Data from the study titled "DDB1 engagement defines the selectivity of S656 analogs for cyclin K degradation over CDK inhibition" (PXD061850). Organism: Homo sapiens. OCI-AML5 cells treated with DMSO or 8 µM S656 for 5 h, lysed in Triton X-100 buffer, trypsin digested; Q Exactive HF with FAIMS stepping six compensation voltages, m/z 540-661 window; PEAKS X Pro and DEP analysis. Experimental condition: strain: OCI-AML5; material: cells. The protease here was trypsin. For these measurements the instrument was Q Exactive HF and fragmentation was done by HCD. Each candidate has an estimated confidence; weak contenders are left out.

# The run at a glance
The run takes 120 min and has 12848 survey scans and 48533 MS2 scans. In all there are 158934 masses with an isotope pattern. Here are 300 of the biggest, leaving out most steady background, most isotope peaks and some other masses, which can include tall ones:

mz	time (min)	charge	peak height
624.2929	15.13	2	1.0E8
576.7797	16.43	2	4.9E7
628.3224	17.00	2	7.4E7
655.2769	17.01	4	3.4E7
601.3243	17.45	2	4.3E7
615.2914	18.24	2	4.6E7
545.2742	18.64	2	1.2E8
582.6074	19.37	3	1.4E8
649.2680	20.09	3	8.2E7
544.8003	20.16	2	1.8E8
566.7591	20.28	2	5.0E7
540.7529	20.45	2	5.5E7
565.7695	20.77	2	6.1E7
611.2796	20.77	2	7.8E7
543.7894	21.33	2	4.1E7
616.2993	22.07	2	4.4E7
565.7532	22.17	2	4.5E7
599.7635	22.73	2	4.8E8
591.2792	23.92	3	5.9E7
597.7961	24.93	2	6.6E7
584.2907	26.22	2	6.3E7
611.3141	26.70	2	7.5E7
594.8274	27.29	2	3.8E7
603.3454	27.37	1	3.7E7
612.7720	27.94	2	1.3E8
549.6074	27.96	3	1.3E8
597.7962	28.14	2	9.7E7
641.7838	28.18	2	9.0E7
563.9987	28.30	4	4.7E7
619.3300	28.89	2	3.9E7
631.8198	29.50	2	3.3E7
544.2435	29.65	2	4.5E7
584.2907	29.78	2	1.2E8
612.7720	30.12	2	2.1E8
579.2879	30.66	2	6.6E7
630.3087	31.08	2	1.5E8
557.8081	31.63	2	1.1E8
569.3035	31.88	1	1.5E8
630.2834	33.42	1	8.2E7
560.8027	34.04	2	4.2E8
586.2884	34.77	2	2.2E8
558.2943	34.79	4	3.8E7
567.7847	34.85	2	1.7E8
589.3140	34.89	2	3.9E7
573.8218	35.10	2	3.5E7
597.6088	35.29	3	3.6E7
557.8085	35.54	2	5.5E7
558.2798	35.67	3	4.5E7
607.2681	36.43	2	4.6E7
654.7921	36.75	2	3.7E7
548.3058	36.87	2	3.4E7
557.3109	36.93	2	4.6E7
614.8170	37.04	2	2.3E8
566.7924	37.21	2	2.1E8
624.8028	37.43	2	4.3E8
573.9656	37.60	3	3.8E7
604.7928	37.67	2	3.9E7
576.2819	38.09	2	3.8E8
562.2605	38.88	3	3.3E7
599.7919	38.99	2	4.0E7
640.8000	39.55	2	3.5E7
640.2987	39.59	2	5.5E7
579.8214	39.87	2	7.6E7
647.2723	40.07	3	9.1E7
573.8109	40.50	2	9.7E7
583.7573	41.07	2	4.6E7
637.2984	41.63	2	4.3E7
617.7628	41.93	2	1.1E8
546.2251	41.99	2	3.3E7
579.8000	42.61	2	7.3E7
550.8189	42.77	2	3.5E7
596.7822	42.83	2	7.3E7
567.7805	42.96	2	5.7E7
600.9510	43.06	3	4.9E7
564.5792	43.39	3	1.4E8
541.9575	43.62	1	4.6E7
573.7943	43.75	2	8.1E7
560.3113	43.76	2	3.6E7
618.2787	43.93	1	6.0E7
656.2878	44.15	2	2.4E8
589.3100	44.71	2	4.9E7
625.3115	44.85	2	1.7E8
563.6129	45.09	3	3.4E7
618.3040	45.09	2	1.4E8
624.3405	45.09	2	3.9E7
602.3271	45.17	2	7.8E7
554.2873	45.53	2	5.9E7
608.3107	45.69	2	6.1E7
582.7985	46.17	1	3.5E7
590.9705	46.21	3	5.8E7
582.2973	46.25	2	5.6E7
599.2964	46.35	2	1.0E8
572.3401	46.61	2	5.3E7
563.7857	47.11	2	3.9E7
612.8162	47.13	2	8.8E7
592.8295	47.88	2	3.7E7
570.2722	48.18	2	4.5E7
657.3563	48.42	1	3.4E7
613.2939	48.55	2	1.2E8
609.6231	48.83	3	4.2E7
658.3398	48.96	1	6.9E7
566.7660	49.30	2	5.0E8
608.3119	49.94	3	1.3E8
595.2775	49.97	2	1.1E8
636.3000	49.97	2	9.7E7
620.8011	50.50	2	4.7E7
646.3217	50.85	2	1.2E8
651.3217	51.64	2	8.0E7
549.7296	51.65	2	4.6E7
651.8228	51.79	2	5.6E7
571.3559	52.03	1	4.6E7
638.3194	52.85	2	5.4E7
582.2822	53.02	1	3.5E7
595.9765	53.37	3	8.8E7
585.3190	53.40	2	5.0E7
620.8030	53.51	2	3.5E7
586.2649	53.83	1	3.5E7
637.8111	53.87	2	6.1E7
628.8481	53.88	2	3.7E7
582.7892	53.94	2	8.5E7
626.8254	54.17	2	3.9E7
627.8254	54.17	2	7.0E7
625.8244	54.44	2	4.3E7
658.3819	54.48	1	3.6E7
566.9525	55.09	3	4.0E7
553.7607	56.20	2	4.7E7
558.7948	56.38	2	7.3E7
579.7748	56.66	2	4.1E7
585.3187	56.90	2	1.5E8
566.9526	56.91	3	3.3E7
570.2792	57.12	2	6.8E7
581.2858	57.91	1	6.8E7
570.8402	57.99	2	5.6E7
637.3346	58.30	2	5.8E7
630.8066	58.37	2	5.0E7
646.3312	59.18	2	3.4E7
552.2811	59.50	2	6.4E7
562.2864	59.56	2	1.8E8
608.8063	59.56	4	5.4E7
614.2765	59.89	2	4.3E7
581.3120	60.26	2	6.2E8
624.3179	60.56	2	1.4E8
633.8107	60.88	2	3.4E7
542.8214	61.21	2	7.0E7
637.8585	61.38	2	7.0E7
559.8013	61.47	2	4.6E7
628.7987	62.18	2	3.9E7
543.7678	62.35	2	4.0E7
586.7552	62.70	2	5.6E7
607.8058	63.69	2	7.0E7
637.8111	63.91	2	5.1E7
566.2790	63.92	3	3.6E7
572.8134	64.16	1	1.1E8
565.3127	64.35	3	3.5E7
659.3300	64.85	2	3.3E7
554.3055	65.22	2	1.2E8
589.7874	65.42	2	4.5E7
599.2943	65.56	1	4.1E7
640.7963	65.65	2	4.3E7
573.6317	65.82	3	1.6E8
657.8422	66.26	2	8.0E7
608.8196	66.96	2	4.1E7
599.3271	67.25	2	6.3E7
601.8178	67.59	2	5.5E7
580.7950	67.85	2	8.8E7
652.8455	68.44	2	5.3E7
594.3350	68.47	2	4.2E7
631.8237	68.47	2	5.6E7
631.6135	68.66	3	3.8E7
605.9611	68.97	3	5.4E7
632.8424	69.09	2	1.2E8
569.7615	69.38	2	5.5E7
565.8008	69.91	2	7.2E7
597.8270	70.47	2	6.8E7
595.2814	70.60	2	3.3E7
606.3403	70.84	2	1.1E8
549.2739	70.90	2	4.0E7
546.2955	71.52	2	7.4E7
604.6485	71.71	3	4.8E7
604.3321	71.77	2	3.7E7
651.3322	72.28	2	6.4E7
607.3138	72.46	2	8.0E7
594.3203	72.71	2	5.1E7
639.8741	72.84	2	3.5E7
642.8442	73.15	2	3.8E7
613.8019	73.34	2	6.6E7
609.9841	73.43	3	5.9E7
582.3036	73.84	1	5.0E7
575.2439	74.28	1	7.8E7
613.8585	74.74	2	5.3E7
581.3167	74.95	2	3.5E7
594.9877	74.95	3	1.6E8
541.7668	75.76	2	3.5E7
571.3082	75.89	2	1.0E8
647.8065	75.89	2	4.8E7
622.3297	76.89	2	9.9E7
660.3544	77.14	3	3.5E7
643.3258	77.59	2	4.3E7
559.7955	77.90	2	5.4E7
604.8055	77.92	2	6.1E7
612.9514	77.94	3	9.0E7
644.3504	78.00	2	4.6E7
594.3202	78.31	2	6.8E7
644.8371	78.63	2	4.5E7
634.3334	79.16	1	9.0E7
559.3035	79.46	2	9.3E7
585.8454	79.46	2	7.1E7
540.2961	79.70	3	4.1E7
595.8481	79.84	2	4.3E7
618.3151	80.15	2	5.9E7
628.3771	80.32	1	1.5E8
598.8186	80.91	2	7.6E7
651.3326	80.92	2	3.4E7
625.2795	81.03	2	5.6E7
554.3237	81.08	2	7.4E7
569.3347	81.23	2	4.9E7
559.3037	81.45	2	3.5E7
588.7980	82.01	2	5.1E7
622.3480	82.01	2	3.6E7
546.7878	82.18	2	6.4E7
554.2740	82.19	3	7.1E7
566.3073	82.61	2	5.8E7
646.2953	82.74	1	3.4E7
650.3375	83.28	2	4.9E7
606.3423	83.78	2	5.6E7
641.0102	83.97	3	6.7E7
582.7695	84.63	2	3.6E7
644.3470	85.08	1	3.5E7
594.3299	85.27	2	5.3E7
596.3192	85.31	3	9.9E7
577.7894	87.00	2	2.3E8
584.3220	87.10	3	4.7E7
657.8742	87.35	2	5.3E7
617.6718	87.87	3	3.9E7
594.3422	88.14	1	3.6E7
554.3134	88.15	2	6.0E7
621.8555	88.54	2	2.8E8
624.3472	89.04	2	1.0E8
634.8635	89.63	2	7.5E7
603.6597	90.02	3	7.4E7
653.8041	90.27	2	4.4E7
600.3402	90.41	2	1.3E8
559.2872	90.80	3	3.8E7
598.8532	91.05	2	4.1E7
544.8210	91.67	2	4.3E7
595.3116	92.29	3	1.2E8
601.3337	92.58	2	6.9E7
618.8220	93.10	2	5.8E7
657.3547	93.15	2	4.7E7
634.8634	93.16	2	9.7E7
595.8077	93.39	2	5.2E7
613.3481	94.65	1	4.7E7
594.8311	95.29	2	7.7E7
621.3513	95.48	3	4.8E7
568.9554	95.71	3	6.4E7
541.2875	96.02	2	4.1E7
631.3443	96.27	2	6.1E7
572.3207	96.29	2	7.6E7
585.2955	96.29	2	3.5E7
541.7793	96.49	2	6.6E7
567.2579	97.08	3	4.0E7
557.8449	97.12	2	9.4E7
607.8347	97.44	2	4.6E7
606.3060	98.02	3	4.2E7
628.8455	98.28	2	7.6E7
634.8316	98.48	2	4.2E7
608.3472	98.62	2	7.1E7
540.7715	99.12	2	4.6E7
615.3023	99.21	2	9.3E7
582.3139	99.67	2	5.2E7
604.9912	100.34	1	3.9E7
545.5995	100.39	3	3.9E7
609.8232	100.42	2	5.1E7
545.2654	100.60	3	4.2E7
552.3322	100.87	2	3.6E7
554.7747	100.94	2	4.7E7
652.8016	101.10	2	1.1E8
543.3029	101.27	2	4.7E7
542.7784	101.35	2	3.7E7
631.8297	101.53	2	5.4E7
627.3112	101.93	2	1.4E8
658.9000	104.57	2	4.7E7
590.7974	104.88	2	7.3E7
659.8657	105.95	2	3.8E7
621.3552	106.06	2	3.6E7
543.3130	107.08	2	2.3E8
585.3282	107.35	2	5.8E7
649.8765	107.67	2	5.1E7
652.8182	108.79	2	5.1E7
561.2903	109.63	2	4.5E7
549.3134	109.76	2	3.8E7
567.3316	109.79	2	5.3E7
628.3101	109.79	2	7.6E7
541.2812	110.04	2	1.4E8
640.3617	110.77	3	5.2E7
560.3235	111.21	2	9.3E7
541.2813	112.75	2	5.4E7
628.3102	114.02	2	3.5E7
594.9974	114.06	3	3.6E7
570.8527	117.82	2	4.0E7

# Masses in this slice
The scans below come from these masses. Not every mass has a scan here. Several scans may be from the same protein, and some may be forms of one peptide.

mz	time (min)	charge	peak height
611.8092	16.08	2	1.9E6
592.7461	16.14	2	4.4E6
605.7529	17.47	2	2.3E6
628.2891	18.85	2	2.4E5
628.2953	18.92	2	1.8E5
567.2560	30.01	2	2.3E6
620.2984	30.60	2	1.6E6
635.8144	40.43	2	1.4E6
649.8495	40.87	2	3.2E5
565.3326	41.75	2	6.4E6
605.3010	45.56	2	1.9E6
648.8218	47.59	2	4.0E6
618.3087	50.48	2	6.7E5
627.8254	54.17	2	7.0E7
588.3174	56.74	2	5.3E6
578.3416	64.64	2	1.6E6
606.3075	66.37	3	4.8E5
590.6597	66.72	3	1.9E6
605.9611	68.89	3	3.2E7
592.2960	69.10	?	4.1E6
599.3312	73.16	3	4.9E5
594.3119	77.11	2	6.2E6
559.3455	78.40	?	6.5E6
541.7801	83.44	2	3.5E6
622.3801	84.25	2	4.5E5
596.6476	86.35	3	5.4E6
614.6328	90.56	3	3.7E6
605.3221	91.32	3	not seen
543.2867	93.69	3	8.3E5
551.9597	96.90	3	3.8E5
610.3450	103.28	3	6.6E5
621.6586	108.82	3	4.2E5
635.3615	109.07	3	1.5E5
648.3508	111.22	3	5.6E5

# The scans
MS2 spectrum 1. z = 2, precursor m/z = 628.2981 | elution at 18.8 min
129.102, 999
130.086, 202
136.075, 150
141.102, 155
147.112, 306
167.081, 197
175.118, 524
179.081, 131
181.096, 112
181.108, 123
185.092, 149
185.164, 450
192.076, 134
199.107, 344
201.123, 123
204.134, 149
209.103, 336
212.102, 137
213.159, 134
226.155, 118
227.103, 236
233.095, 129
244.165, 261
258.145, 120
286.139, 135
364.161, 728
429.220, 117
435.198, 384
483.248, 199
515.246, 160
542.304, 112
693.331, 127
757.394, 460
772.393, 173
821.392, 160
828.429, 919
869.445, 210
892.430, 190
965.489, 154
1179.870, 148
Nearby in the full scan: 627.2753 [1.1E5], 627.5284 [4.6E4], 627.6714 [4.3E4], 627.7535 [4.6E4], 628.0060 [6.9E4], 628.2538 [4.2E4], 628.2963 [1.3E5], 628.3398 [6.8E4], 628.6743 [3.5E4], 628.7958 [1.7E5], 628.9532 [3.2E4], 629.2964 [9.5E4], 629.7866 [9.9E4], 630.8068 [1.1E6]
Ions assigned:
175.118 y1
199.107 a2
227.103 b2
258.145 internal-SIG
364.161 b3
429.220 y4-64
435.198 b4
483.248 y9-64^2
515.246 y9^2
542.304 y5-64
693.331 y6
757.394 y7-64
821.392 y7
828.429 y8-64
892.430 y8
965.489 y9-64
Peptide candidates:
  [Delta:H(2)C(2)]-EAHAQSIGM[Oxidation]NR: 85%

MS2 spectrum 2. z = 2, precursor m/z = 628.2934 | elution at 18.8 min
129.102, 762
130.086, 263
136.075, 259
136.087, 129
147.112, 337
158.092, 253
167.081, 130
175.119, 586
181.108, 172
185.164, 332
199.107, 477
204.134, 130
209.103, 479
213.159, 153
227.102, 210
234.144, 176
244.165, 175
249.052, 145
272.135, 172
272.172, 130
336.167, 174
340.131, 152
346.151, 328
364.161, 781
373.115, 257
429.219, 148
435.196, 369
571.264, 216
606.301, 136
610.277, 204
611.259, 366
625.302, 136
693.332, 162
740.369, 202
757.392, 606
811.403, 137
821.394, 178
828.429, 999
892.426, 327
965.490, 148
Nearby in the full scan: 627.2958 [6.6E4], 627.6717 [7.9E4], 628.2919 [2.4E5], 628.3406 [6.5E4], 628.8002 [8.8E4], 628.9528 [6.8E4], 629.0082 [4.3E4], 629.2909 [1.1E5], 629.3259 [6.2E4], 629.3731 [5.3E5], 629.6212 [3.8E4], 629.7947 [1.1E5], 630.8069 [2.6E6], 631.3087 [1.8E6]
The same precursor as scan 1 and at about the same time. Recurring here: scan 1's b2, b3, b4, y1, y6, y7 and y8.
Ions assigned:
158.092 y1-17
175.119 y1
199.107 a2
227.102 b2
272.135 y2-17
336.167 a3
346.151 b3-18
364.161 b3
429.219 y4-64
435.196 b4
606.301 y5
693.332 y6
757.392 y7-64
821.394 y7
828.429 y8-64
892.426 y8
965.490 y9-64
Peptide candidates:
  [Delta:H(2)C(2)]-EAHAQSIGM[Oxidation]NR: 85%

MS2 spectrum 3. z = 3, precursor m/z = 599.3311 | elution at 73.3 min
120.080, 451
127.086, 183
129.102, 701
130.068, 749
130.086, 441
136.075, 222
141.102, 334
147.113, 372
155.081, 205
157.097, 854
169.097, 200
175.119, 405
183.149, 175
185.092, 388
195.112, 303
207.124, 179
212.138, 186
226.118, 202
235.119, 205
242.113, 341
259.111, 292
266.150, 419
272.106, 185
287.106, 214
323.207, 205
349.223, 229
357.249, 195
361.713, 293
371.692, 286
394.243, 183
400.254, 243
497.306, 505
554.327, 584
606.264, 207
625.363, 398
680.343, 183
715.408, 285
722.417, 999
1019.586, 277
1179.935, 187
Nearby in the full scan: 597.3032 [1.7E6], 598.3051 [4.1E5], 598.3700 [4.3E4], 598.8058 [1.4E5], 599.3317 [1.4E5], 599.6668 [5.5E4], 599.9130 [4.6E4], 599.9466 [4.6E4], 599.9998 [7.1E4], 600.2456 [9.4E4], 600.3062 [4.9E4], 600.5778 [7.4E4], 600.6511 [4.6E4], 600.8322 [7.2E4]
Ions assigned:
127.086 internal-GP-28
129.102 y1-18
130.068 a1
130.086 y1-17
141.102 internal-PA-28
147.113 y1
155.081 internal-GP
157.097 internal-GV
169.097 internal-PA
185.092 internal-PS
195.112 internal-PP
226.118 internal-PAG
259.111 a2
266.150 internal-PPA
287.106 b2
323.207 internal-KPP
361.713 y8^2
394.243 internal-KPPA
400.254 y4
497.306 y5
554.327 y6
625.363 y7
680.343 b6
722.417 y8
1019.586 y11
Peptide candidates:
  [Delta:H(2)C(2)]-MEKPPAPPSLPAGPPGVK: 85%

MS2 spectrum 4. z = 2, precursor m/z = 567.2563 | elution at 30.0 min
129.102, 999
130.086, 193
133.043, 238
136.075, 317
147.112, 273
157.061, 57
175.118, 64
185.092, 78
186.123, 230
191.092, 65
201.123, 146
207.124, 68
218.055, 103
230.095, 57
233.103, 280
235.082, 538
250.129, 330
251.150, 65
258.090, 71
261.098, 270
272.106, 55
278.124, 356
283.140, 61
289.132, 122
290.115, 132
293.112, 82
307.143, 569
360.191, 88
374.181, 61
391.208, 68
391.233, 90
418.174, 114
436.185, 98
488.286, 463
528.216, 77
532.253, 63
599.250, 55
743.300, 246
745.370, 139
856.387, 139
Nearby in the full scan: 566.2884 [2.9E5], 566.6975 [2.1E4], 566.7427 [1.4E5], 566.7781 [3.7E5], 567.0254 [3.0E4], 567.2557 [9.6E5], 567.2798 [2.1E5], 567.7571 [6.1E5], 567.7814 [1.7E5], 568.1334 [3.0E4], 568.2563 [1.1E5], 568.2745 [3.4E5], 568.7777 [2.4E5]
Ions assigned:
129.102 y1-18
130.086 y1-17
133.043 C(cam) immonium
136.075 Y immonium
147.112 y1
250.129 a2
251.150 internal-HL
261.098 b2-17
278.124 b2
289.132 y2-18
290.115 y2-17
293.112 internal-YE
307.143 y2
374.181 b3-17
391.208 b3
418.174 y3-18
436.185 y3
599.250 y4
743.300 y6
856.387 y7
Peptide candidates:
  [Delta:H(2)C(2)]-NHLGSYEC[Carbamidomethyl]K: 85%

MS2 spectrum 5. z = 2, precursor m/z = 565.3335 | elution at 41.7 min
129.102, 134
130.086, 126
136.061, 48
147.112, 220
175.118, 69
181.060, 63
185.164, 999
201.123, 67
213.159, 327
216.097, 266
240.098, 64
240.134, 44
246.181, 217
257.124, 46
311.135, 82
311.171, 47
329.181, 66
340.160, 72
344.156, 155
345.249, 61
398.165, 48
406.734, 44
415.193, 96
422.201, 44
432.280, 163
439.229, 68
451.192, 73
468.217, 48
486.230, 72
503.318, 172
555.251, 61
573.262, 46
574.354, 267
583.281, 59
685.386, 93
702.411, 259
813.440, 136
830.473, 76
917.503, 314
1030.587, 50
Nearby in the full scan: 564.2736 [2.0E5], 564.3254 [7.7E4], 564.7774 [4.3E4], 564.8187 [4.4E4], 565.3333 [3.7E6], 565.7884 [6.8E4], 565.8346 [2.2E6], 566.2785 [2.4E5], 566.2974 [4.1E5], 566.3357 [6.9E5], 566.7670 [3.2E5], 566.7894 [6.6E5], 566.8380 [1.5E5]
Ions assigned:
129.102 y1-18
130.086 y1-17
147.112 y1
185.164 a2
201.123 internal-LS
213.159 b2
216.097 internal-SQ
246.181 y2
257.124 internal-QQ
311.171 internal-LSQ-18
329.181 internal-LSQ
344.156 internal-SQQ
345.249 y3
406.734 y8-18^2
415.193 internal-SQQA
432.280 y4
503.318 y5
574.354 y6
685.386 y7-17
702.411 y7
813.440 y8-17
830.473 y8
917.503 y9
1030.587 y10
Peptide candidates:
  VLSQQAASVVK: 99%

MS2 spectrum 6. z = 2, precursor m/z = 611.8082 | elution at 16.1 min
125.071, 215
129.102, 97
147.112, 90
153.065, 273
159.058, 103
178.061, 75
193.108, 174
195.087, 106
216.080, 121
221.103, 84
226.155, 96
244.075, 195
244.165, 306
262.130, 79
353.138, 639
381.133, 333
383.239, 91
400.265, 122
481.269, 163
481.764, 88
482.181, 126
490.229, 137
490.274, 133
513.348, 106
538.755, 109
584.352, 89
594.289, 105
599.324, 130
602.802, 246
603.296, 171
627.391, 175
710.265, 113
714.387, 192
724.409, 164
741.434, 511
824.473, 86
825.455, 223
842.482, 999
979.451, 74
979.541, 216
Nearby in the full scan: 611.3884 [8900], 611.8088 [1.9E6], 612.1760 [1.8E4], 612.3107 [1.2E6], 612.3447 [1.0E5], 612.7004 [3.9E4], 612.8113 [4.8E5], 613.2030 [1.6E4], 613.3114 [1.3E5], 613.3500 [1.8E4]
Ions assigned:
129.102 y1-18
147.112 y1
159.058 a1
195.087 internal-GH
216.080 a2
226.155 y2-18
244.075 b2
244.165 y2
353.138 a3
381.133 b3
383.239 y3-17
400.265 y3
481.269 y8-18^2
481.764 y8-17^2
482.181 b4
490.229 b8^2
490.274 y8^2
513.348 y4
538.755 b9^2
602.802 parent-18^2
603.296 parent-17^2
627.391 y5
710.265 b6
724.409 y6-17
741.434 y6
824.473 y7-18
825.455 y7-17
842.482 y7
979.451 b8
979.541 y8
Peptide candidates:
  [Delta:H(2)C(2)]-C[Carbamidomethyl]GHTNNLRPK: 90%

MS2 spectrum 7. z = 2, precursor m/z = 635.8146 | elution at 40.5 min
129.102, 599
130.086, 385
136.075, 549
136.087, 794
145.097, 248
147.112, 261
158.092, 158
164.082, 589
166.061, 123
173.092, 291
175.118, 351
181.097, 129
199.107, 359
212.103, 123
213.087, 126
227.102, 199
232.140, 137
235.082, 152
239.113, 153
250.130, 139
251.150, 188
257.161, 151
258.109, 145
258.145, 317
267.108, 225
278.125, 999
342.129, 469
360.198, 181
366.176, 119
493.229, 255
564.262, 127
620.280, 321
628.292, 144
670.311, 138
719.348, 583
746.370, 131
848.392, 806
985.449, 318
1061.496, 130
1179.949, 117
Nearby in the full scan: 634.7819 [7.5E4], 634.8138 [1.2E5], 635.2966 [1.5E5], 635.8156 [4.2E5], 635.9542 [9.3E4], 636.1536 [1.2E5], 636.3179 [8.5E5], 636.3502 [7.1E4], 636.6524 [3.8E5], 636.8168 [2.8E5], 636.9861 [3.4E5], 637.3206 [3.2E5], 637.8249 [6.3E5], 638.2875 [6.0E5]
Ions assigned:
145.097 a2
158.092 y1-17
173.092 b2
175.118 y1
232.140 y2
360.198 y3
366.176 internal-HEV
493.229 y8^2
620.280 y5
719.348 y6
848.392 y7
985.449 y8
Peptide candidates:
  TAIHEVMEQGR: 99%

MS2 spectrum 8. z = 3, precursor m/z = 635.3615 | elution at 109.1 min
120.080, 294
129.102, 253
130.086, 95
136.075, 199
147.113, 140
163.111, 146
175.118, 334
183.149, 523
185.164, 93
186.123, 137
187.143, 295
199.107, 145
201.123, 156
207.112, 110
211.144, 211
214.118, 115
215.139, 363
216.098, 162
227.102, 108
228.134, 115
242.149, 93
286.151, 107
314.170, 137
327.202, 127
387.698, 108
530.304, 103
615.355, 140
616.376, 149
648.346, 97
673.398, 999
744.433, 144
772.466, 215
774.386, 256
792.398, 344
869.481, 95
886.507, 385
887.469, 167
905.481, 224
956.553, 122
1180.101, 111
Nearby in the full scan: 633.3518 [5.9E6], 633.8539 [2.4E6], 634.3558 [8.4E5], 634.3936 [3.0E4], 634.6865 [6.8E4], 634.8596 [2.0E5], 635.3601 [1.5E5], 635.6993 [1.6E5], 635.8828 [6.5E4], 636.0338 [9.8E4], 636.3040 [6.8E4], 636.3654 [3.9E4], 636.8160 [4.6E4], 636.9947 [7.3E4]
Ions assigned:
175.118 y1
183.149 a2
186.123 internal-NV-28
201.123 internal-SL
211.144 b2
214.118 internal-NV
228.134 internal-IN
242.149 internal-LQ
286.151 y2-17
327.202 internal-INV
387.698 b8-18^2
616.376 y5
648.346 b6
673.398 y6
772.466 y7
774.386 b8-18
792.398 b8
869.481 y8-17
886.507 y8
887.469 b9-18
905.481 b9
Peptide candidates:
  [Delta:H(2)C(2)]-ALVSHNGSLINVGSLLQR: 85%

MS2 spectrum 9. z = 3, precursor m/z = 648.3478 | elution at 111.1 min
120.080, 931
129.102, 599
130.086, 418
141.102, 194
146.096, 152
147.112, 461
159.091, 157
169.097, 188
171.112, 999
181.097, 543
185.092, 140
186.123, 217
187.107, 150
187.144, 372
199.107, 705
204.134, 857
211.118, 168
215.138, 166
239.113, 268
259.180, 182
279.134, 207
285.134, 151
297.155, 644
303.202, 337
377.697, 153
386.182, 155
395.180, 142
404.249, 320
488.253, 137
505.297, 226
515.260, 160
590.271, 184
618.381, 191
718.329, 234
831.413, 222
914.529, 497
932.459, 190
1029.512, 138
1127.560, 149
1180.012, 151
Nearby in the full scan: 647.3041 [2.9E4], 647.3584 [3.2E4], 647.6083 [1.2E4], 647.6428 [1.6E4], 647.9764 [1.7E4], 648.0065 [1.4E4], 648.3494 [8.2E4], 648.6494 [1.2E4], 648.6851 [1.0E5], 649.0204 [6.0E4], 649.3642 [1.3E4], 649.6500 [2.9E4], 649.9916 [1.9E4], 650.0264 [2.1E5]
Ions assigned:
120.080 F immonium
129.102 y1-18
130.086 y1-17
141.102 internal-PA-28
147.112 y1
169.097 internal-PA
171.112 a2
181.097 b2-18
186.123 y2-18
187.107 y2-17
187.144 internal-TL-28
199.107 b2
204.134 y2
211.118 internal-TH-28
215.138 internal-TL
239.113 internal-TH
285.134 internal-HF
297.155 internal-QPA
303.202 y3
377.697 b7^2
386.182 internal-FTH
404.249 y4
505.297 y5
515.260 b9^2
618.381 y6
914.529 y9
1029.512 b9
Peptide candidates:
  PTLGFTHFQPAQLTTVGK: 90%

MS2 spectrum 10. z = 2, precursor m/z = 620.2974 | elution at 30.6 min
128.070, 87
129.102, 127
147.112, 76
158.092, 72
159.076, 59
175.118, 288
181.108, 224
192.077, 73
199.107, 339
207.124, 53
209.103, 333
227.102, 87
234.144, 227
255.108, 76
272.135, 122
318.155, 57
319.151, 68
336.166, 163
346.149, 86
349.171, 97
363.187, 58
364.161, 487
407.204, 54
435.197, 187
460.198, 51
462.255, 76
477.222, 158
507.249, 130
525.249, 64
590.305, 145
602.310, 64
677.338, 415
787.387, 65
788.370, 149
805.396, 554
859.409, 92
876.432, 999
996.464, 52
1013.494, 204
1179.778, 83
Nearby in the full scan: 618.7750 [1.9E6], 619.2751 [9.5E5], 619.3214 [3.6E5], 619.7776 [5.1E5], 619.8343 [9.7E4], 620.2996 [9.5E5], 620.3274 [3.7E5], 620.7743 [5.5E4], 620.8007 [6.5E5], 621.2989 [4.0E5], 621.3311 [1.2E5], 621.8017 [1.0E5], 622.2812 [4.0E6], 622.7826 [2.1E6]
Against scan 2, the neutral mass is about 15.99 Da lighter. Recurring here: scan 2's b2, b3, b4 and y1. Moved by the same mass: scan 2's y5 to 590.305, y6 to 677.338, y7 to 805.396, y8 to 876.432.
Ions assigned:
128.070 a1
158.092 y1-17
175.118 y1
181.108 internal-AH-28
199.107 a2
209.103 internal-AH
227.102 b2
272.135 y2-17
336.166 a3
346.149 b3-18
364.161 b3
407.204 a4
435.197 b4
460.198 y4-17
477.222 y4
507.249 y9^2
590.305 y5
677.338 y6
787.387 y7-18
788.370 y7-17
805.396 y7
859.409 y8-17
876.432 y8
996.464 y9-17
1013.494 y9
Peptide candidates:
  [Delta:H(2)C(2)]-EAHAQSIGMNR: 90%

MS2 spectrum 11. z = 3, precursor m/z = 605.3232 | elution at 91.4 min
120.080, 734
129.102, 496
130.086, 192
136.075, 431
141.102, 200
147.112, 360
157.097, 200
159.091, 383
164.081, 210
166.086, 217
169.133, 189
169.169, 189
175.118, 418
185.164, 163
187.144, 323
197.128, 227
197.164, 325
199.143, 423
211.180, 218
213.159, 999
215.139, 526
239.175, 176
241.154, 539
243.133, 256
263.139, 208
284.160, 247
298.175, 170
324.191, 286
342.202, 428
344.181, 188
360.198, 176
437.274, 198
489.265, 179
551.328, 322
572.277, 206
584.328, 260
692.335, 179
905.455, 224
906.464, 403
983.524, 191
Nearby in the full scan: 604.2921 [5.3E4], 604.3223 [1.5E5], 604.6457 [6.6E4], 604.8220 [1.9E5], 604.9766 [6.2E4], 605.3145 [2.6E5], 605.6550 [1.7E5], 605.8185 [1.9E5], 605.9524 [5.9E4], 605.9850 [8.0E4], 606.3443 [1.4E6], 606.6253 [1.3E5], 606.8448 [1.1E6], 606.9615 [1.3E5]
Ions assigned:
129.102 y1-18
130.086 y1-17
147.112 y1
213.159 a2
241.154 b2
324.191 b3-18
342.202 b3
344.181 internal-TLE
437.274 b4-18
489.265 y4
584.328 b5
905.455 y8
Peptide candidates:
  [Delta:H(2)C(2)]-TITLEVEPSDTIENVK: 35%

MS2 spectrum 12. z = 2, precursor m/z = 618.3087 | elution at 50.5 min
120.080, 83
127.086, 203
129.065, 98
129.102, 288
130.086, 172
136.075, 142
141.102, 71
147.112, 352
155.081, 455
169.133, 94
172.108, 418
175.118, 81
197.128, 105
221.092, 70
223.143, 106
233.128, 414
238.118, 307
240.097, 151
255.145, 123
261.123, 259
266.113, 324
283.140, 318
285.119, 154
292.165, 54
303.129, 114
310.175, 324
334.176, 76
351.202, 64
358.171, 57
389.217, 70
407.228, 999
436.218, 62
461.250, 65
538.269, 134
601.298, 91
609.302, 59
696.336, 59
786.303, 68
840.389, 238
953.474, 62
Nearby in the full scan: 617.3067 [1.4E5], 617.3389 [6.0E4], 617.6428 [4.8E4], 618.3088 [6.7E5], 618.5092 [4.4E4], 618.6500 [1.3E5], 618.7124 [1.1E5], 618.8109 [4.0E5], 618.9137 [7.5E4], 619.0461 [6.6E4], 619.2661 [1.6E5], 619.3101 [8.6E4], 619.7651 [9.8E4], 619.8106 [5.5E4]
Ions assigned:
127.086 a1
129.102 y1-18
130.086 y1-17
136.075 Y immonium
147.112 y1
155.081 b1
233.128 internal-PY-28
255.145 a2
261.123 internal-PY
266.113 b2-17
283.140 b2
292.165 y2-18
303.129 internal-GSSA
310.175 y2
389.217 y3-18
407.228 y3
436.218 b4-17
538.269 y4
609.302 y5
696.336 y6
840.389 y8
953.474 y9
Peptide candidates:
  [Delta:H(2)C(2)]-QQIGSSAMPYK: 90%

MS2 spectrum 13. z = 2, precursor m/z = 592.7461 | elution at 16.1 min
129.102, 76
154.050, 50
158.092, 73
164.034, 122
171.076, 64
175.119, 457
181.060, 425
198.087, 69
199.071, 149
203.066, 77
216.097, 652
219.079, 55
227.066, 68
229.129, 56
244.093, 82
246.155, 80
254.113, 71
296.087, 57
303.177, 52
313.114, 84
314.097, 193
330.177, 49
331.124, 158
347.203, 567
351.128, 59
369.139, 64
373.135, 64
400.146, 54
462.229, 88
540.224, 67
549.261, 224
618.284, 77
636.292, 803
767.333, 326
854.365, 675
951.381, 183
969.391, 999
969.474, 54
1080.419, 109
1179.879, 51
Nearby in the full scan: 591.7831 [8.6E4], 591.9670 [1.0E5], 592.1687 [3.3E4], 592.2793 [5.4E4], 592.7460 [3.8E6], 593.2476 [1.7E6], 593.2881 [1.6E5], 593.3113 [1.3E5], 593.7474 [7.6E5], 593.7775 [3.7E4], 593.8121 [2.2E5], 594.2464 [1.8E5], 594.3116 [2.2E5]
Ions assigned:
158.092 y1-17
175.119 y1
198.087 b2-18
199.071 b2-17
203.066 internal-DS
216.097 b2
219.079 internal-SM
229.129 y2-17
244.093 internal-QD
246.155 y2
313.114 b3-18
314.097 b3-17
330.177 y3-17
331.124 b3
347.203 y3
400.146 b4-18
462.229 y4
540.224 y10-18^2
549.261 y5
618.284 y6-18
636.292 y6
767.333 y7
854.365 y8
951.381 y9-18
969.391 y9
1080.419 y10-17
Peptide candidates:
  SQDSMSSDTAR: 99%

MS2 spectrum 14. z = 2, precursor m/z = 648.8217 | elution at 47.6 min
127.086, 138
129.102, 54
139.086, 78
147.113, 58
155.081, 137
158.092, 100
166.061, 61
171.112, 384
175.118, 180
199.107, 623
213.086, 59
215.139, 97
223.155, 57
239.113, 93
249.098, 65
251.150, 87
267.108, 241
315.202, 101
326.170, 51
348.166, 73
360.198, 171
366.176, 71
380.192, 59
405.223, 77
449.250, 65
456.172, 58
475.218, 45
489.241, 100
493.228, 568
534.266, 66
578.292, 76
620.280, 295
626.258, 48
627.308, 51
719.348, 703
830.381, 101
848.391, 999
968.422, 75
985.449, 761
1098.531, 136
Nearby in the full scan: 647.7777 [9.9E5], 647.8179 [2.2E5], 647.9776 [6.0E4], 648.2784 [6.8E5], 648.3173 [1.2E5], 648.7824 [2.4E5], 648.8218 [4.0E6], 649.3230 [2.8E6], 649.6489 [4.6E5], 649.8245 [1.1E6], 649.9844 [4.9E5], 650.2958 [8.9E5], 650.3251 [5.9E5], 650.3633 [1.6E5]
Against scan 7, the neutral mass is about 26.01 Da heavier. Shared peaks include scan 7's y1, y3, y5, y6, y7, y8 and y8^2. Moved by the same mass: that scan's b2 to 199.107.
Ions assigned:
158.092 y1-17
171.112 a2
175.118 y1
199.107 b2
223.155 internal-IH-28
239.113 internal-HE-28
249.098 internal-HE-18
251.150 internal-IH
267.108 internal-HE
348.166 internal-HEV-18
360.198 y3
366.176 internal-HEV
380.192 internal-IHE
449.250 b4
489.241 y4
493.228 y8^2
578.292 b5
620.280 y5
719.348 y6
830.381 y7-18
848.391 y7
968.422 y8-17
985.449 y8
1098.531 y9
Peptide candidates:
  [Delta:H(2)C(2)]-TAIHEVMEQGR: 85%

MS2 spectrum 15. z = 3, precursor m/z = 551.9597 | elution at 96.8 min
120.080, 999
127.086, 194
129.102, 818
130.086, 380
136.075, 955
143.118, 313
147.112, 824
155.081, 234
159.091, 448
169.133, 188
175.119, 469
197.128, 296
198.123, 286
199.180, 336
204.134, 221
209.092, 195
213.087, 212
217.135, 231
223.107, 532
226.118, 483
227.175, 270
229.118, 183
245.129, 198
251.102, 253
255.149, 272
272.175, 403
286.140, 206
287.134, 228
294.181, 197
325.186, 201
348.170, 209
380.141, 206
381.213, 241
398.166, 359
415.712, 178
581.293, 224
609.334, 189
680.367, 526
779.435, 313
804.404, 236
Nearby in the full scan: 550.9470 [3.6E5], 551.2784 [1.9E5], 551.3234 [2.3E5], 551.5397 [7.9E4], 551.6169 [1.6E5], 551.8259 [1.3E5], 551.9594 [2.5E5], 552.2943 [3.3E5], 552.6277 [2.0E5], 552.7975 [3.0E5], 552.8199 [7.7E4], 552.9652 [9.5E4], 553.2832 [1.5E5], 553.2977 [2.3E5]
Ions assigned:
120.080 F immonium
129.102 y1-18
130.086 y1-17
136.075 Y immonium
147.112 y1
198.123 a2
209.092 b2-17
217.135 internal-PF-28
226.118 b2
245.129 internal-PF
294.181 y2
381.213 y3
581.293 y5
680.367 y6
779.435 y7
Peptide candidates:
  [Delta:H(2)C(2)]-AQNKPFYVVAESFK: 85%

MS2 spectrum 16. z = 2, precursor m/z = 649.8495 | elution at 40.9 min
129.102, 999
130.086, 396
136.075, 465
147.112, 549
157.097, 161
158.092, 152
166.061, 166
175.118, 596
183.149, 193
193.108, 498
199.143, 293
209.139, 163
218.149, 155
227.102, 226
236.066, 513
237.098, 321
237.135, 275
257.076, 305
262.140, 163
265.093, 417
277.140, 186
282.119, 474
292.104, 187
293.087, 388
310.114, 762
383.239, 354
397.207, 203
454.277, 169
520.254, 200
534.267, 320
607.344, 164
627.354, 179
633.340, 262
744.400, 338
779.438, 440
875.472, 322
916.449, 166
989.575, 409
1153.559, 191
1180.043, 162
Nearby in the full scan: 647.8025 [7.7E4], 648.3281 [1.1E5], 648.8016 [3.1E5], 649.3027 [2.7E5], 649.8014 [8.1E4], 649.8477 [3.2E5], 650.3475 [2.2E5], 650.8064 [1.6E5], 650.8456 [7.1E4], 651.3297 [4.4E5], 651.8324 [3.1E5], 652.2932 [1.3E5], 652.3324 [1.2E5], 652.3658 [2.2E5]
Ions assigned:
129.102 y1-18
130.086 y1-17
147.112 y1
282.119 a2
292.104 b2-18
310.114 b2
383.239 y3
397.207 internal-PEVA
454.277 y4
520.254 b4
534.267 internal-PEVAH
607.344 internal-PLPEVA
779.438 y7
916.449 b8
989.575 y9
Peptide candidates:
  DH[Carbamidomethyl]PLPEVAHVK: 60%
  [Carbamidomethyl]-DHPLPEVAHVK: 10%
The fragments leave the site open.

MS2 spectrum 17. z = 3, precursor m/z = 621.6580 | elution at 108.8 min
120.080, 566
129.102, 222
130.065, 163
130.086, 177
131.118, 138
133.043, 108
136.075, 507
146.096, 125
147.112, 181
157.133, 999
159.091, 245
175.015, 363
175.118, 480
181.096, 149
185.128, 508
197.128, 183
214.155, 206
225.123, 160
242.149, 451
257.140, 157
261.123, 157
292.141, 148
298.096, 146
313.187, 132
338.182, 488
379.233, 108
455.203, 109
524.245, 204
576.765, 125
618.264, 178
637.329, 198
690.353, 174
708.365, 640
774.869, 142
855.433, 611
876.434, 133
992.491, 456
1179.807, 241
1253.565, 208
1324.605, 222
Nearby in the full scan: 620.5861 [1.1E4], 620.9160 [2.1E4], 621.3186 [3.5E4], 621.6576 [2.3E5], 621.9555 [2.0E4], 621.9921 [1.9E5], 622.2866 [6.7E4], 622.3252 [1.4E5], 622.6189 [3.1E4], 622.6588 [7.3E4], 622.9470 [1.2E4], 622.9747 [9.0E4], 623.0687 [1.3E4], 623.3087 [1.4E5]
Ions assigned:
120.080 F immonium
133.043 C(cam) immonium
136.075 Y immonium
157.133 a2
175.118 y1
185.128 b2
214.155 internal-IQ-28
242.149 internal-IQ
298.096 internal-C[Carbamidomethyl]H
313.187 internal-QLA
338.182 y2
524.245 y4
576.765 y9^2
637.329 y5
690.353 y6-18
708.365 y6
774.869 y13-17^2
855.433 y7
992.491 y8
1253.565 y10
1324.605 y11
Peptide candidates:
  ALIQLATC[Carbamidomethyl]HFALGEYR: 99%

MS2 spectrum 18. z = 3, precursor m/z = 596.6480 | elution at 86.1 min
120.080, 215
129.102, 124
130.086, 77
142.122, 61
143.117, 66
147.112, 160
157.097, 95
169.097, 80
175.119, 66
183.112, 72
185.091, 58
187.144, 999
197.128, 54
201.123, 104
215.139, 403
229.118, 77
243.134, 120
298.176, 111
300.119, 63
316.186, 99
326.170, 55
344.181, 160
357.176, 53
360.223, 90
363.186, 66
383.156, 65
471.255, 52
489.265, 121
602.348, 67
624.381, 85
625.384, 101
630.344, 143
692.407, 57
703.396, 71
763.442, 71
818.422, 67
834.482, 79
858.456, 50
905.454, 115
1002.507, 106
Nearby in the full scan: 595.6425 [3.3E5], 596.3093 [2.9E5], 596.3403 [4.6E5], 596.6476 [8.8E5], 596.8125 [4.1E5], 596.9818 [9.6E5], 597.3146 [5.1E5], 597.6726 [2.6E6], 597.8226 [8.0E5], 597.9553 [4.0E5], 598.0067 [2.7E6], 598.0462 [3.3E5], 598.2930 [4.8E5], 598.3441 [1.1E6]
Ions assigned:
129.102 y1-18
130.086 y1-17
147.112 y1
157.097 internal-PS-28
185.091 internal-PS
187.144 a2
197.128 b2-18
201.123 internal-EV-28
215.139 b2
229.118 internal-EV
243.134 internal-LE
298.176 b3-18
300.119 internal-PSD
316.186 b3
326.170 internal-VEP
344.181 internal-TLE
357.176 internal-IEN
360.223 y3
471.255 y4-18
489.265 y4
602.348 y5
703.396 y6
818.422 y7
905.454 y8
1002.507 y9
Peptide candidates:
  TITLEVEPSDTIENVK: 99%

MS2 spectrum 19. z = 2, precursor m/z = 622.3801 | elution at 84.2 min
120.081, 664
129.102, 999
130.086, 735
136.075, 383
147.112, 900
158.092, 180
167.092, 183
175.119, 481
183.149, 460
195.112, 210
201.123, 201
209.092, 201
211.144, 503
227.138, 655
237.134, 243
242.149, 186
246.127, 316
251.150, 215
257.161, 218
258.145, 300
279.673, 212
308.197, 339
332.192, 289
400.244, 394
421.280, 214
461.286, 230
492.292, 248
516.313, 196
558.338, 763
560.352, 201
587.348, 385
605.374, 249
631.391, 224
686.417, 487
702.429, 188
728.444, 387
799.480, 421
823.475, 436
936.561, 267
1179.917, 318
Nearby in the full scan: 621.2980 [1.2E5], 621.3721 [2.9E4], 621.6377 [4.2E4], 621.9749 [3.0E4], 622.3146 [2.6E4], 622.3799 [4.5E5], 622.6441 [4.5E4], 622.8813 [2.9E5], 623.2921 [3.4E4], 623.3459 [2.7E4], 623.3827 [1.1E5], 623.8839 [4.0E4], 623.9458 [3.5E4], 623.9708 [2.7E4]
Ions assigned:
129.102 y1-18
130.086 y1-17
147.112 y1
183.149 internal-PL-28
195.112 b2
211.144 internal-PL
237.134 internal-HV
242.149 internal-VAA
251.150 internal-LH
257.161 y2-18
258.145 y2-17
308.197 b3
332.192 y3
400.244 b8^2
421.280 b4
461.286 internal-PLLH
516.313 y5
558.338 b5
560.352 internal-PLLHV
587.348 y6
631.391 internal-PLLHVA
686.417 y7
728.444 b7
799.480 b8
823.475 y8
936.561 y9
Peptide candidates:
  PPLLHVAALGQK: 99%

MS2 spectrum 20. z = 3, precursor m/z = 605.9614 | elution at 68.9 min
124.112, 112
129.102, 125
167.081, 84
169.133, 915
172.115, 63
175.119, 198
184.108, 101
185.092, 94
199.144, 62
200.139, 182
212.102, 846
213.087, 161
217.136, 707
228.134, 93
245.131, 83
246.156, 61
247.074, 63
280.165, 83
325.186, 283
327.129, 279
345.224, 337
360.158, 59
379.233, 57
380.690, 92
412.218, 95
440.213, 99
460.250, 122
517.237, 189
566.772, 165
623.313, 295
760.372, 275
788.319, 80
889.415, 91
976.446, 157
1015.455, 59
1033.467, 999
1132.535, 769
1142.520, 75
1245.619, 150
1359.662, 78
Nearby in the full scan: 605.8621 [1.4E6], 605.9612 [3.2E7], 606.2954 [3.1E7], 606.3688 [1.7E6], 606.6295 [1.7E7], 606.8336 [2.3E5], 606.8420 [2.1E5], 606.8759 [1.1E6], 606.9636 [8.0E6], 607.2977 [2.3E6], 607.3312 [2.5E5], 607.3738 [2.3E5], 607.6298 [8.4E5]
Ions assigned:
175.119 y1
184.108 internal-PN-28
185.092 internal-DP-28
200.139 internal-NI-28
212.102 internal-PN
213.087 internal-DP
217.136 a2
228.134 internal-NI
245.131 b2
246.156 y2
247.074 internal-MD
325.186 internal-PNI
327.129 internal-DPN
345.224 y3
360.158 b3
380.690 y6^2
440.213 internal-DPNI
460.250 y4
517.237 y9^2
566.772 y10^2
623.313 y5
760.372 y6
889.415 y7
976.446 y8
1015.455 y9-18
1033.467 y9
1132.535 y10
1245.619 y11
1359.662 y12
Peptide candidates:
  IMDPNIVGSEHYDVAR: 99%

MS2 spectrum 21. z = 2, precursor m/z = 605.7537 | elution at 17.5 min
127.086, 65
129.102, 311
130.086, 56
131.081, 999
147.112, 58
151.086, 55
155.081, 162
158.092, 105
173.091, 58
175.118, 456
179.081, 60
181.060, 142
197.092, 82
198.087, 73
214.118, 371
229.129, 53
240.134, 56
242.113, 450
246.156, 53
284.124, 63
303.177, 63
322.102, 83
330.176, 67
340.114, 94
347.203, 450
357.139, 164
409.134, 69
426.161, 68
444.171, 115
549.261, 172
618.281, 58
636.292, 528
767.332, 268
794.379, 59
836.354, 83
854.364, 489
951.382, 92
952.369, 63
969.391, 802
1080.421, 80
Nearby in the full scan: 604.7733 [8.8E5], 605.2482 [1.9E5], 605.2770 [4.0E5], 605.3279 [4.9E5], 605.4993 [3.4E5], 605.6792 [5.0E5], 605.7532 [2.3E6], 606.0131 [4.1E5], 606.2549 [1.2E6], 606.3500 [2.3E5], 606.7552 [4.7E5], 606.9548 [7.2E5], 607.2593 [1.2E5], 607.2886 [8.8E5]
Compared with scan 13, the neutral mass is about 26.02 Da heavier. The peaks in common include that scan's y1, y2, y3, y5, y6, y7, y8 and y9. Moved by the same mass: that scan's b2 to 242.113, b3 to 357.139.
Ions assigned:
155.081 internal-TA-18
158.092 y1-17
173.091 internal-TA
175.118 y1
214.118 a2
229.129 y2-17
242.113 b2
246.156 y2
330.176 y3-17
340.114 b3-17
347.203 y3
357.139 b3
426.161 b4-18
444.171 b4
549.261 y5
618.281 y6-18
636.292 y6
767.332 y7
836.354 y8-18
854.364 y8
951.382 y9-18
952.369 y9-17
969.391 y9
1080.421 y10-17
Peptide candidates:
  [Delta:H(2)C(2)]-SQDSMSSDTAR: 85%

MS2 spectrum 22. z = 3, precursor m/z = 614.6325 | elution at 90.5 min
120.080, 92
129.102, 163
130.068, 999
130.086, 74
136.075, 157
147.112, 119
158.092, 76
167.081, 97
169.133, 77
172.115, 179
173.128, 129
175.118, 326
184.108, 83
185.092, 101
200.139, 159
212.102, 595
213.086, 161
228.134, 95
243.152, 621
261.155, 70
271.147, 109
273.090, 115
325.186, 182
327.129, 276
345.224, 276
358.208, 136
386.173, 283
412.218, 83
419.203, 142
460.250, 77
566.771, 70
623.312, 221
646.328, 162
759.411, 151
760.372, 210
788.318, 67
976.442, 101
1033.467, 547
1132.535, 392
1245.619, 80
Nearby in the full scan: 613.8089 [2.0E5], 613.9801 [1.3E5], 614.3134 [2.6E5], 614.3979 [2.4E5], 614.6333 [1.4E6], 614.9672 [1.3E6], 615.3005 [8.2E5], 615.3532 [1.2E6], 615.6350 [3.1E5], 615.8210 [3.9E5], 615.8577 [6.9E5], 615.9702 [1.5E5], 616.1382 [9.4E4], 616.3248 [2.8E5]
Against scan 20, this peptide measures about 26.01 Da heavier. Shared peaks include scan 20's y4, y5, y6, y8, y9, y10, y10^2 and y11. Shifted by that mass: that scan's b2 to 271.147, b3 to 386.173.
Ions assigned:
136.075 Y immonium
158.092 y1-17
175.118 y1
184.108 internal-PN-28
185.092 internal-DP-28
200.139 internal-NI-28
212.102 internal-PN
213.086 internal-DP
228.134 internal-NI
243.152 a2
271.147 b2
325.186 internal-PNI
327.129 internal-DPN
345.224 y3
386.173 b3
460.250 y4
566.771 y10^2
623.312 y5
760.372 y6
976.442 y8
1033.467 y9
1132.535 y10
1245.619 y11
Peptide candidates:
  [Delta:H(2)C(2)]-IMDPNIVGSEHYDVAR: 85%

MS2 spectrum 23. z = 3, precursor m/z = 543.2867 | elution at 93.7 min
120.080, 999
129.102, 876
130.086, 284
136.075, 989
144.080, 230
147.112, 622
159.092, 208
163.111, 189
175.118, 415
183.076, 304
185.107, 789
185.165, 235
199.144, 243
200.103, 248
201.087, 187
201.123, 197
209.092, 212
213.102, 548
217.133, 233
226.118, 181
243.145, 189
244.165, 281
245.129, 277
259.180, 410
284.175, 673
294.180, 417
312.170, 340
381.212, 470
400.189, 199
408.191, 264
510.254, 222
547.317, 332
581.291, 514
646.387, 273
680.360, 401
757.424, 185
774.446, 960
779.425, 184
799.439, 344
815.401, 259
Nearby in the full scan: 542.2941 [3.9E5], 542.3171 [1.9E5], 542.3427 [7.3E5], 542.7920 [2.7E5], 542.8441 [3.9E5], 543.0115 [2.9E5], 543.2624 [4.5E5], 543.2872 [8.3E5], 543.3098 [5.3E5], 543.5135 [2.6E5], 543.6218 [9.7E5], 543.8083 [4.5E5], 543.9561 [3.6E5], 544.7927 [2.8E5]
Against scan 15, this peptide measures about 26.02 Da lighter. The peaks in common include scan 15's y1, y2, y3, y5, y6 and y7. Shifted by that mass: scan 15's b2 to 200.103.
Ions assigned:
120.080 F immonium
129.102 y1-18
130.086 y1-17
136.075 Y immonium
147.112 y1
183.076 b2-17
200.103 b2
294.180 y2
381.212 y3
408.191 internal-PFY
510.254 y4
581.291 y5
680.360 y6
779.425 y7
Peptide candidates:
  AQNKPFYVVAESFK: 99%

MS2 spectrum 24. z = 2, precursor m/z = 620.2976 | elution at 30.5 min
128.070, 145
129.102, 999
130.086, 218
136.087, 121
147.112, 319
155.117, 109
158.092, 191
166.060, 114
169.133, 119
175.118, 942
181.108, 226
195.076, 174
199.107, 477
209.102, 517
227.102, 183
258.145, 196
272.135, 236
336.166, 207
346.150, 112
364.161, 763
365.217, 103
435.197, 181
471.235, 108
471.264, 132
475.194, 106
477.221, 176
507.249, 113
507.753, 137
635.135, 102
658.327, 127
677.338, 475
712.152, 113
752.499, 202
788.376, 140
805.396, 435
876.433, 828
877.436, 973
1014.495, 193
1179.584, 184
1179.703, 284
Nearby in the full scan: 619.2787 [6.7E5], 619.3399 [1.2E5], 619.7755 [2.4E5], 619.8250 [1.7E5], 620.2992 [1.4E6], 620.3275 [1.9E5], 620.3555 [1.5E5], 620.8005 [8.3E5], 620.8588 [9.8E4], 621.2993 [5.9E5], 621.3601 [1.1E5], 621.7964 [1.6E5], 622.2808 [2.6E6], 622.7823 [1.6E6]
Same precursor as scan 10 and at about the same time. Shared peaks include scan 10's b3, b4, y1, y4, y6, y7, y8 and y9^2.
Ions assigned:
128.070 a1
158.092 y1-17
175.118 y1
181.108 internal-AH-28
199.107 a2
209.102 internal-AH
227.102 b2
258.145 internal-SIG
272.135 y2-17
336.166 a3
346.150 b3-18
364.161 b3
435.197 b4
477.221 y4
507.249 y9^2
507.753 y9^2 isotope
677.338 y6
788.376 y7-17
805.396 y7
876.433 y8
Peptide candidates:
  [Delta:H(2)C(2)]-EAHAQSIGMNR: 90%

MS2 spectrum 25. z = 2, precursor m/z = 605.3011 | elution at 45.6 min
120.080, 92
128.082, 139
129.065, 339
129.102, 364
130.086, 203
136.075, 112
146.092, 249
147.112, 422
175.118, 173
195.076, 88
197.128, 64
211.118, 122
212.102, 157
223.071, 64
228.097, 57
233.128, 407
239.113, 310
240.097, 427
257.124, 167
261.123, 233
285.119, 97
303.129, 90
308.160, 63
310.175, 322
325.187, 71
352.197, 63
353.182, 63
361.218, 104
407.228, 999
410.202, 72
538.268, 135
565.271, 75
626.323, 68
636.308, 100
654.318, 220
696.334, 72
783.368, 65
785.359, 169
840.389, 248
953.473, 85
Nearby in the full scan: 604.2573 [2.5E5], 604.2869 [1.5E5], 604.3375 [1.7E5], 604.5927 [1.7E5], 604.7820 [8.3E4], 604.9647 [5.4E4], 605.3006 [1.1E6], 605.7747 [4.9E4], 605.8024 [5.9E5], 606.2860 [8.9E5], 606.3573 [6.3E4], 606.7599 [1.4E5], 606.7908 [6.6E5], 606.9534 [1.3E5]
Compared with scan 12, this peptide measures about 26.02 Da lighter. Recurring here: scan 12's y1, y2, y3, y4, y6, y8 and y9. Shifted by that mass: that scan's b2 to 257.124.
Ions assigned:
129.102 y1-18
130.086 y1-17
136.075 Y immonium
147.112 y1
233.128 internal-PY-28
239.113 b2-18
240.097 b2-17
257.124 b2
261.123 internal-PY
303.129 internal-GSSA
310.175 y2
352.197 b3-18
353.182 b3-17
407.228 y3
410.202 b4-17
538.268 y4
654.318 b7-18
696.334 y6
783.368 y7
785.359 b8-18
840.389 y8
953.473 y9
Peptide candidates:
  QQIGSSAMPYK: 99%

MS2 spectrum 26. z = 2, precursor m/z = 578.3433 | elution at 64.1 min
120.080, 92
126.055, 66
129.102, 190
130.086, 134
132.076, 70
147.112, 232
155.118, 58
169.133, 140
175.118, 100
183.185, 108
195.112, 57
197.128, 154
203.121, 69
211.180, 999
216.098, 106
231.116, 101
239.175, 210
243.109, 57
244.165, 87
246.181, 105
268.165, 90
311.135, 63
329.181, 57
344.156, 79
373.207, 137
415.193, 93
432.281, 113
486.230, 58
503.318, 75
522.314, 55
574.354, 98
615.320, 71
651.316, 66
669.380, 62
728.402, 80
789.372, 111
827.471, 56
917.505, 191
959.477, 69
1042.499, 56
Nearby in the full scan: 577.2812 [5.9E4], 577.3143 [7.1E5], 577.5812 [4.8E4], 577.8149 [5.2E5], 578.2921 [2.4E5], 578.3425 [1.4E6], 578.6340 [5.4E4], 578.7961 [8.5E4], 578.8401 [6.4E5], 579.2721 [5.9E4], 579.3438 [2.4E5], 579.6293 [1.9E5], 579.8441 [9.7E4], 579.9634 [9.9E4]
Compared with scan 5, this peptide measures about 26.02 Da heavier. The peaks in common include scan 5's y1, y2, y4, y5, y6 and y9. Shifted by that mass: that scan's b2 to 239.175.
Ions assigned:
129.102 y1-18
130.086 y1-17
147.112 y1
211.180 a2
216.098 internal-SQ
239.175 b2
246.181 y2
329.181 internal-LSQ
344.156 internal-SQQ
415.193 internal-SQQA
432.281 y4
503.318 y5
574.354 y6
917.505 y9
Peptide candidates:
  [Delta:H(2)C(2)]-VLSQQAASVVK: 85%

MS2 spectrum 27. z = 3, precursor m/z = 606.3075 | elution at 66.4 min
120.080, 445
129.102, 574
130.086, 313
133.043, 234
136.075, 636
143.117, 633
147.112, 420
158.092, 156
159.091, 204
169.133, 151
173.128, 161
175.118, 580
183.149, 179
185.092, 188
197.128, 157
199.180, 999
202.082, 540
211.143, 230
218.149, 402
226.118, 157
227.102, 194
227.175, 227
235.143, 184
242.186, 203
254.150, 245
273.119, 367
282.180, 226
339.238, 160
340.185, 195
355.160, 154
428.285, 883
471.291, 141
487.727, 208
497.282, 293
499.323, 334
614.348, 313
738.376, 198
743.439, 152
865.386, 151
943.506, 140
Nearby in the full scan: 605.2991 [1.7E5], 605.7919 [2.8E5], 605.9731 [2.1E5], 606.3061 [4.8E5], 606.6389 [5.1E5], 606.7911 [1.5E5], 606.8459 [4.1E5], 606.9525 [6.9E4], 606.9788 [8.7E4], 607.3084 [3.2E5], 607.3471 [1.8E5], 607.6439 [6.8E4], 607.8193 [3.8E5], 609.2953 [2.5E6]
Ions assigned:
158.092 y1-17
159.091 W immonium
175.118 y1
497.282 y4
Peptide candidates:
  [Delta:H(2)C(2)]-SEAAHQGVITWNPPQR: 25%
  EIVLTQTGQC[Carbamidomethyl]GNQIGAK: 10%
Another sequence also explains some of the peaks.

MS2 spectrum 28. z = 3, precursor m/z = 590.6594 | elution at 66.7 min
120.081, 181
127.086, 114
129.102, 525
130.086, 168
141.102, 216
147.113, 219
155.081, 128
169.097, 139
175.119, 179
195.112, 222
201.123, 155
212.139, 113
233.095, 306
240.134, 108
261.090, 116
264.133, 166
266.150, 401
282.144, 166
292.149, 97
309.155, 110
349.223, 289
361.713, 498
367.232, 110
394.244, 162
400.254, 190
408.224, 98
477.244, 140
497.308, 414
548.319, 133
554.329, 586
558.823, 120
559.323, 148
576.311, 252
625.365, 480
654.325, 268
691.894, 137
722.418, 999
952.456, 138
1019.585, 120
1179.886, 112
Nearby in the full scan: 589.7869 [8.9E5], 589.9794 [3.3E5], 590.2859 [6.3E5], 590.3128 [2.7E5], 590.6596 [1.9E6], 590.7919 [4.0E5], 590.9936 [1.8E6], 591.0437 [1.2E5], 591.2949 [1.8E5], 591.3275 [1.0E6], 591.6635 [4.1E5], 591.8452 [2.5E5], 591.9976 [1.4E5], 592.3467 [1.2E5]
Against scan 3, this peptide measures about 26.02 Da lighter. The peaks in common include scan 3's y1, y4, y5, y6, y7, y8, y8^2 and y11. Moved by the same mass: scan 3's b2 to 261.090, b6 to 654.325.
Ions assigned:
127.086 internal-GP-28
129.102 y1-18
130.086 y1-17
141.102 internal-PA-28
147.113 y1
155.081 internal-GP
169.097 internal-PA
195.112 internal-PP
201.123 internal-SL
233.095 a2
261.090 b2
264.133 internal-PPS-18
266.150 internal-PPA
282.144 internal-PPS
292.149 b5^2
309.155 internal-GPPG
361.713 y8^2
394.244 internal-KPPA
400.254 y4
477.244 internal-PAGPPG
497.308 y5
554.329 y6
558.823 y12^2
559.323 y12^2 isotope
625.365 y7
654.325 b6
722.418 y8
1019.585 y11
Peptide candidates:
  MEKPPAPPSLPAGPPGVK: 99%

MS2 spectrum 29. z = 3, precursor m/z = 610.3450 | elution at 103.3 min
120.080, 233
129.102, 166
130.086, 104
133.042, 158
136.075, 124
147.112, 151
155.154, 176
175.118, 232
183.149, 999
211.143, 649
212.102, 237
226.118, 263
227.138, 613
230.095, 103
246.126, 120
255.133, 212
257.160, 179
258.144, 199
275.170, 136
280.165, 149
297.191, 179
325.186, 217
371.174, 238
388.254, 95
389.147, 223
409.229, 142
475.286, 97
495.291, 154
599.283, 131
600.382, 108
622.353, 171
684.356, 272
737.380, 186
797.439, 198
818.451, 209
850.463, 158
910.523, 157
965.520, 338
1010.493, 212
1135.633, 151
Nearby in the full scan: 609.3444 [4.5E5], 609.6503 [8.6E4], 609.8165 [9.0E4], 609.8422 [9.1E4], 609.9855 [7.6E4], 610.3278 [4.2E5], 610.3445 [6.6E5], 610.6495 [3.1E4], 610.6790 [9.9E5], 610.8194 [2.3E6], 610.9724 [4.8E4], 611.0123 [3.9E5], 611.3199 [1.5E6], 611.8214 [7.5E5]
Ions assigned:
120.080 F immonium
175.118 y1
212.102 b2
297.191 a3
325.186 b3
409.229 y3
495.291 b5
684.356 y5
797.439 y6
910.523 y7
1135.633 y9
Peptide candidates:
  [Delta:H(2)C(2)]-QGILGAQPQLIFQPHR: 90%

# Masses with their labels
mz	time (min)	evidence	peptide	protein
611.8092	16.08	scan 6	[Delta:H(2)C(2)]-C[Carbamidomethyl]GHTNNLRPK	UBA52
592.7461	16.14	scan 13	SQDSMSSDTAR	MCM3
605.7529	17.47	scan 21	[Delta:H(2)C(2)]-SQDSMSSDTAR	MCM3
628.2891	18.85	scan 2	[Delta:H(2)C(2)]-EAHAQSIGM[Oxidation]NR	MCM3
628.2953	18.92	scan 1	[Delta:H(2)C(2)]-EAHAQSIGM[Oxidation]NR	MCM3
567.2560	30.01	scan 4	[Delta:H(2)C(2)]-NHLGSYEC[Carbamidomethyl]K	SF3A2
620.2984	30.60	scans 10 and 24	[Delta:H(2)C(2)]-EAHAQSIGMNR	MCM3
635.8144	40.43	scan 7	TAIHEVMEQGR	MCM3
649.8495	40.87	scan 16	DH[Carbamidomethyl]PLPEVAHVK (uncertain)	COX4I1, if the peptide is right
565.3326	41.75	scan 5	VLSQQAASVVK	ADSL
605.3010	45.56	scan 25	QQIGSSAMPYK	ADSL
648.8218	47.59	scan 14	[Delta:H(2)C(2)]-TAIHEVMEQGR	MCM3
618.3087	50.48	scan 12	[Delta:H(2)C(2)]-QQIGSSAMPYK	ADSL
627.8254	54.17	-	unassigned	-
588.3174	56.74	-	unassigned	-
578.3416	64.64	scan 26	[Delta:H(2)C(2)]-VLSQQAASVVK	ADSL
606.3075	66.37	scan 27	[Delta:H(2)C(2)]-SEAAHQGVITWNPPQR (only a guess)	PTPRC, if the peptide is right
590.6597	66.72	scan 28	MEKPPAPPSLPAGPPGVK	SF3A2
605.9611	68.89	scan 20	IMDPNIVGSEHYDVAR	ATP5F1B
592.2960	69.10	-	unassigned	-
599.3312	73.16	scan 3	[Delta:H(2)C(2)]-MEKPPAPPSLPAGPPGVK	SF3A2
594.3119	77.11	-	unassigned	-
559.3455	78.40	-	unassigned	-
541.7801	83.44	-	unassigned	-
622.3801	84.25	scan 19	PPLLHVAALGQK	CCAR2
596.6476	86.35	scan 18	TITLEVEPSDTIENVK	UBA52 (or a close relative)
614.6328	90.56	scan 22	[Delta:H(2)C(2)]-IMDPNIVGSEHYDVAR	ATP5F1B
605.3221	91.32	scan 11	[Delta:H(2)C(2)]-TITLEVEPSDTIENVK (only a guess)	UBA52 (or a close relative), if the peptide is right
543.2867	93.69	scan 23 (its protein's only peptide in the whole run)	AQNKPFYVVAESFK	EIF2B1 (rests on one peptide)
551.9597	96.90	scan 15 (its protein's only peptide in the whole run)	[Delta:H(2)C(2)]-AQNKPFYVVAESFK	EIF2B1 (rests on one peptide)
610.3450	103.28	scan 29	[Delta:H(2)C(2)]-QGILGAQPQLIFQPHR	CCAR2
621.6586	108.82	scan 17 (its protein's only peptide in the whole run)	ALIQLATC[Carbamidomethyl]HFALGEYR	INTS10 (rests on one peptide)
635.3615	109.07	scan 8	[Delta:H(2)C(2)]-ALVSHNGSLINVGSLLQR	CCAR2
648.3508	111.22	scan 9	PTLGFTHFQPAQLTTVGK	ADSL

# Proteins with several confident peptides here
- Scans 1, 2, 7, 10, 13, 14, 21 and 24: 3 peptides of DNA replication licensing factor MCM3 (MCM3, P25205). These scans cover residues 420-430, 599-609 and 757-767 of its 808 residues.
- Scans 3, 4 and 28: 2 peptides of Splicing factor 3A subunit 2 (SF3A2, Q15428). These scans cover residues 49-57 and 214-231 of its 464 residues.
- Scans 5, 9, 12, 25 and 26: 3 peptides of Adenylosuccinate lyase (ADSL, P30566). These scans cover residues 153-170, 285-295 and 405-415 of its 484 residues.
- Scans 6 and 18: 2 peptides of Ubiquitin-ribosomal protein eL40 fusion protein (UBA52, P62987). These scans cover residues 12-27 and 115-124 of its 128 residues. 1 of the peptides could also come from a close relative. Scan 11 may belong here too.
- Scans 8, 19 and 29: 3 peptides of Cell cycle and apoptosis regulator protein 2 (CCAR2, Q8N163). These scans cover residues 127-154 and 801-818 of its 923 residues.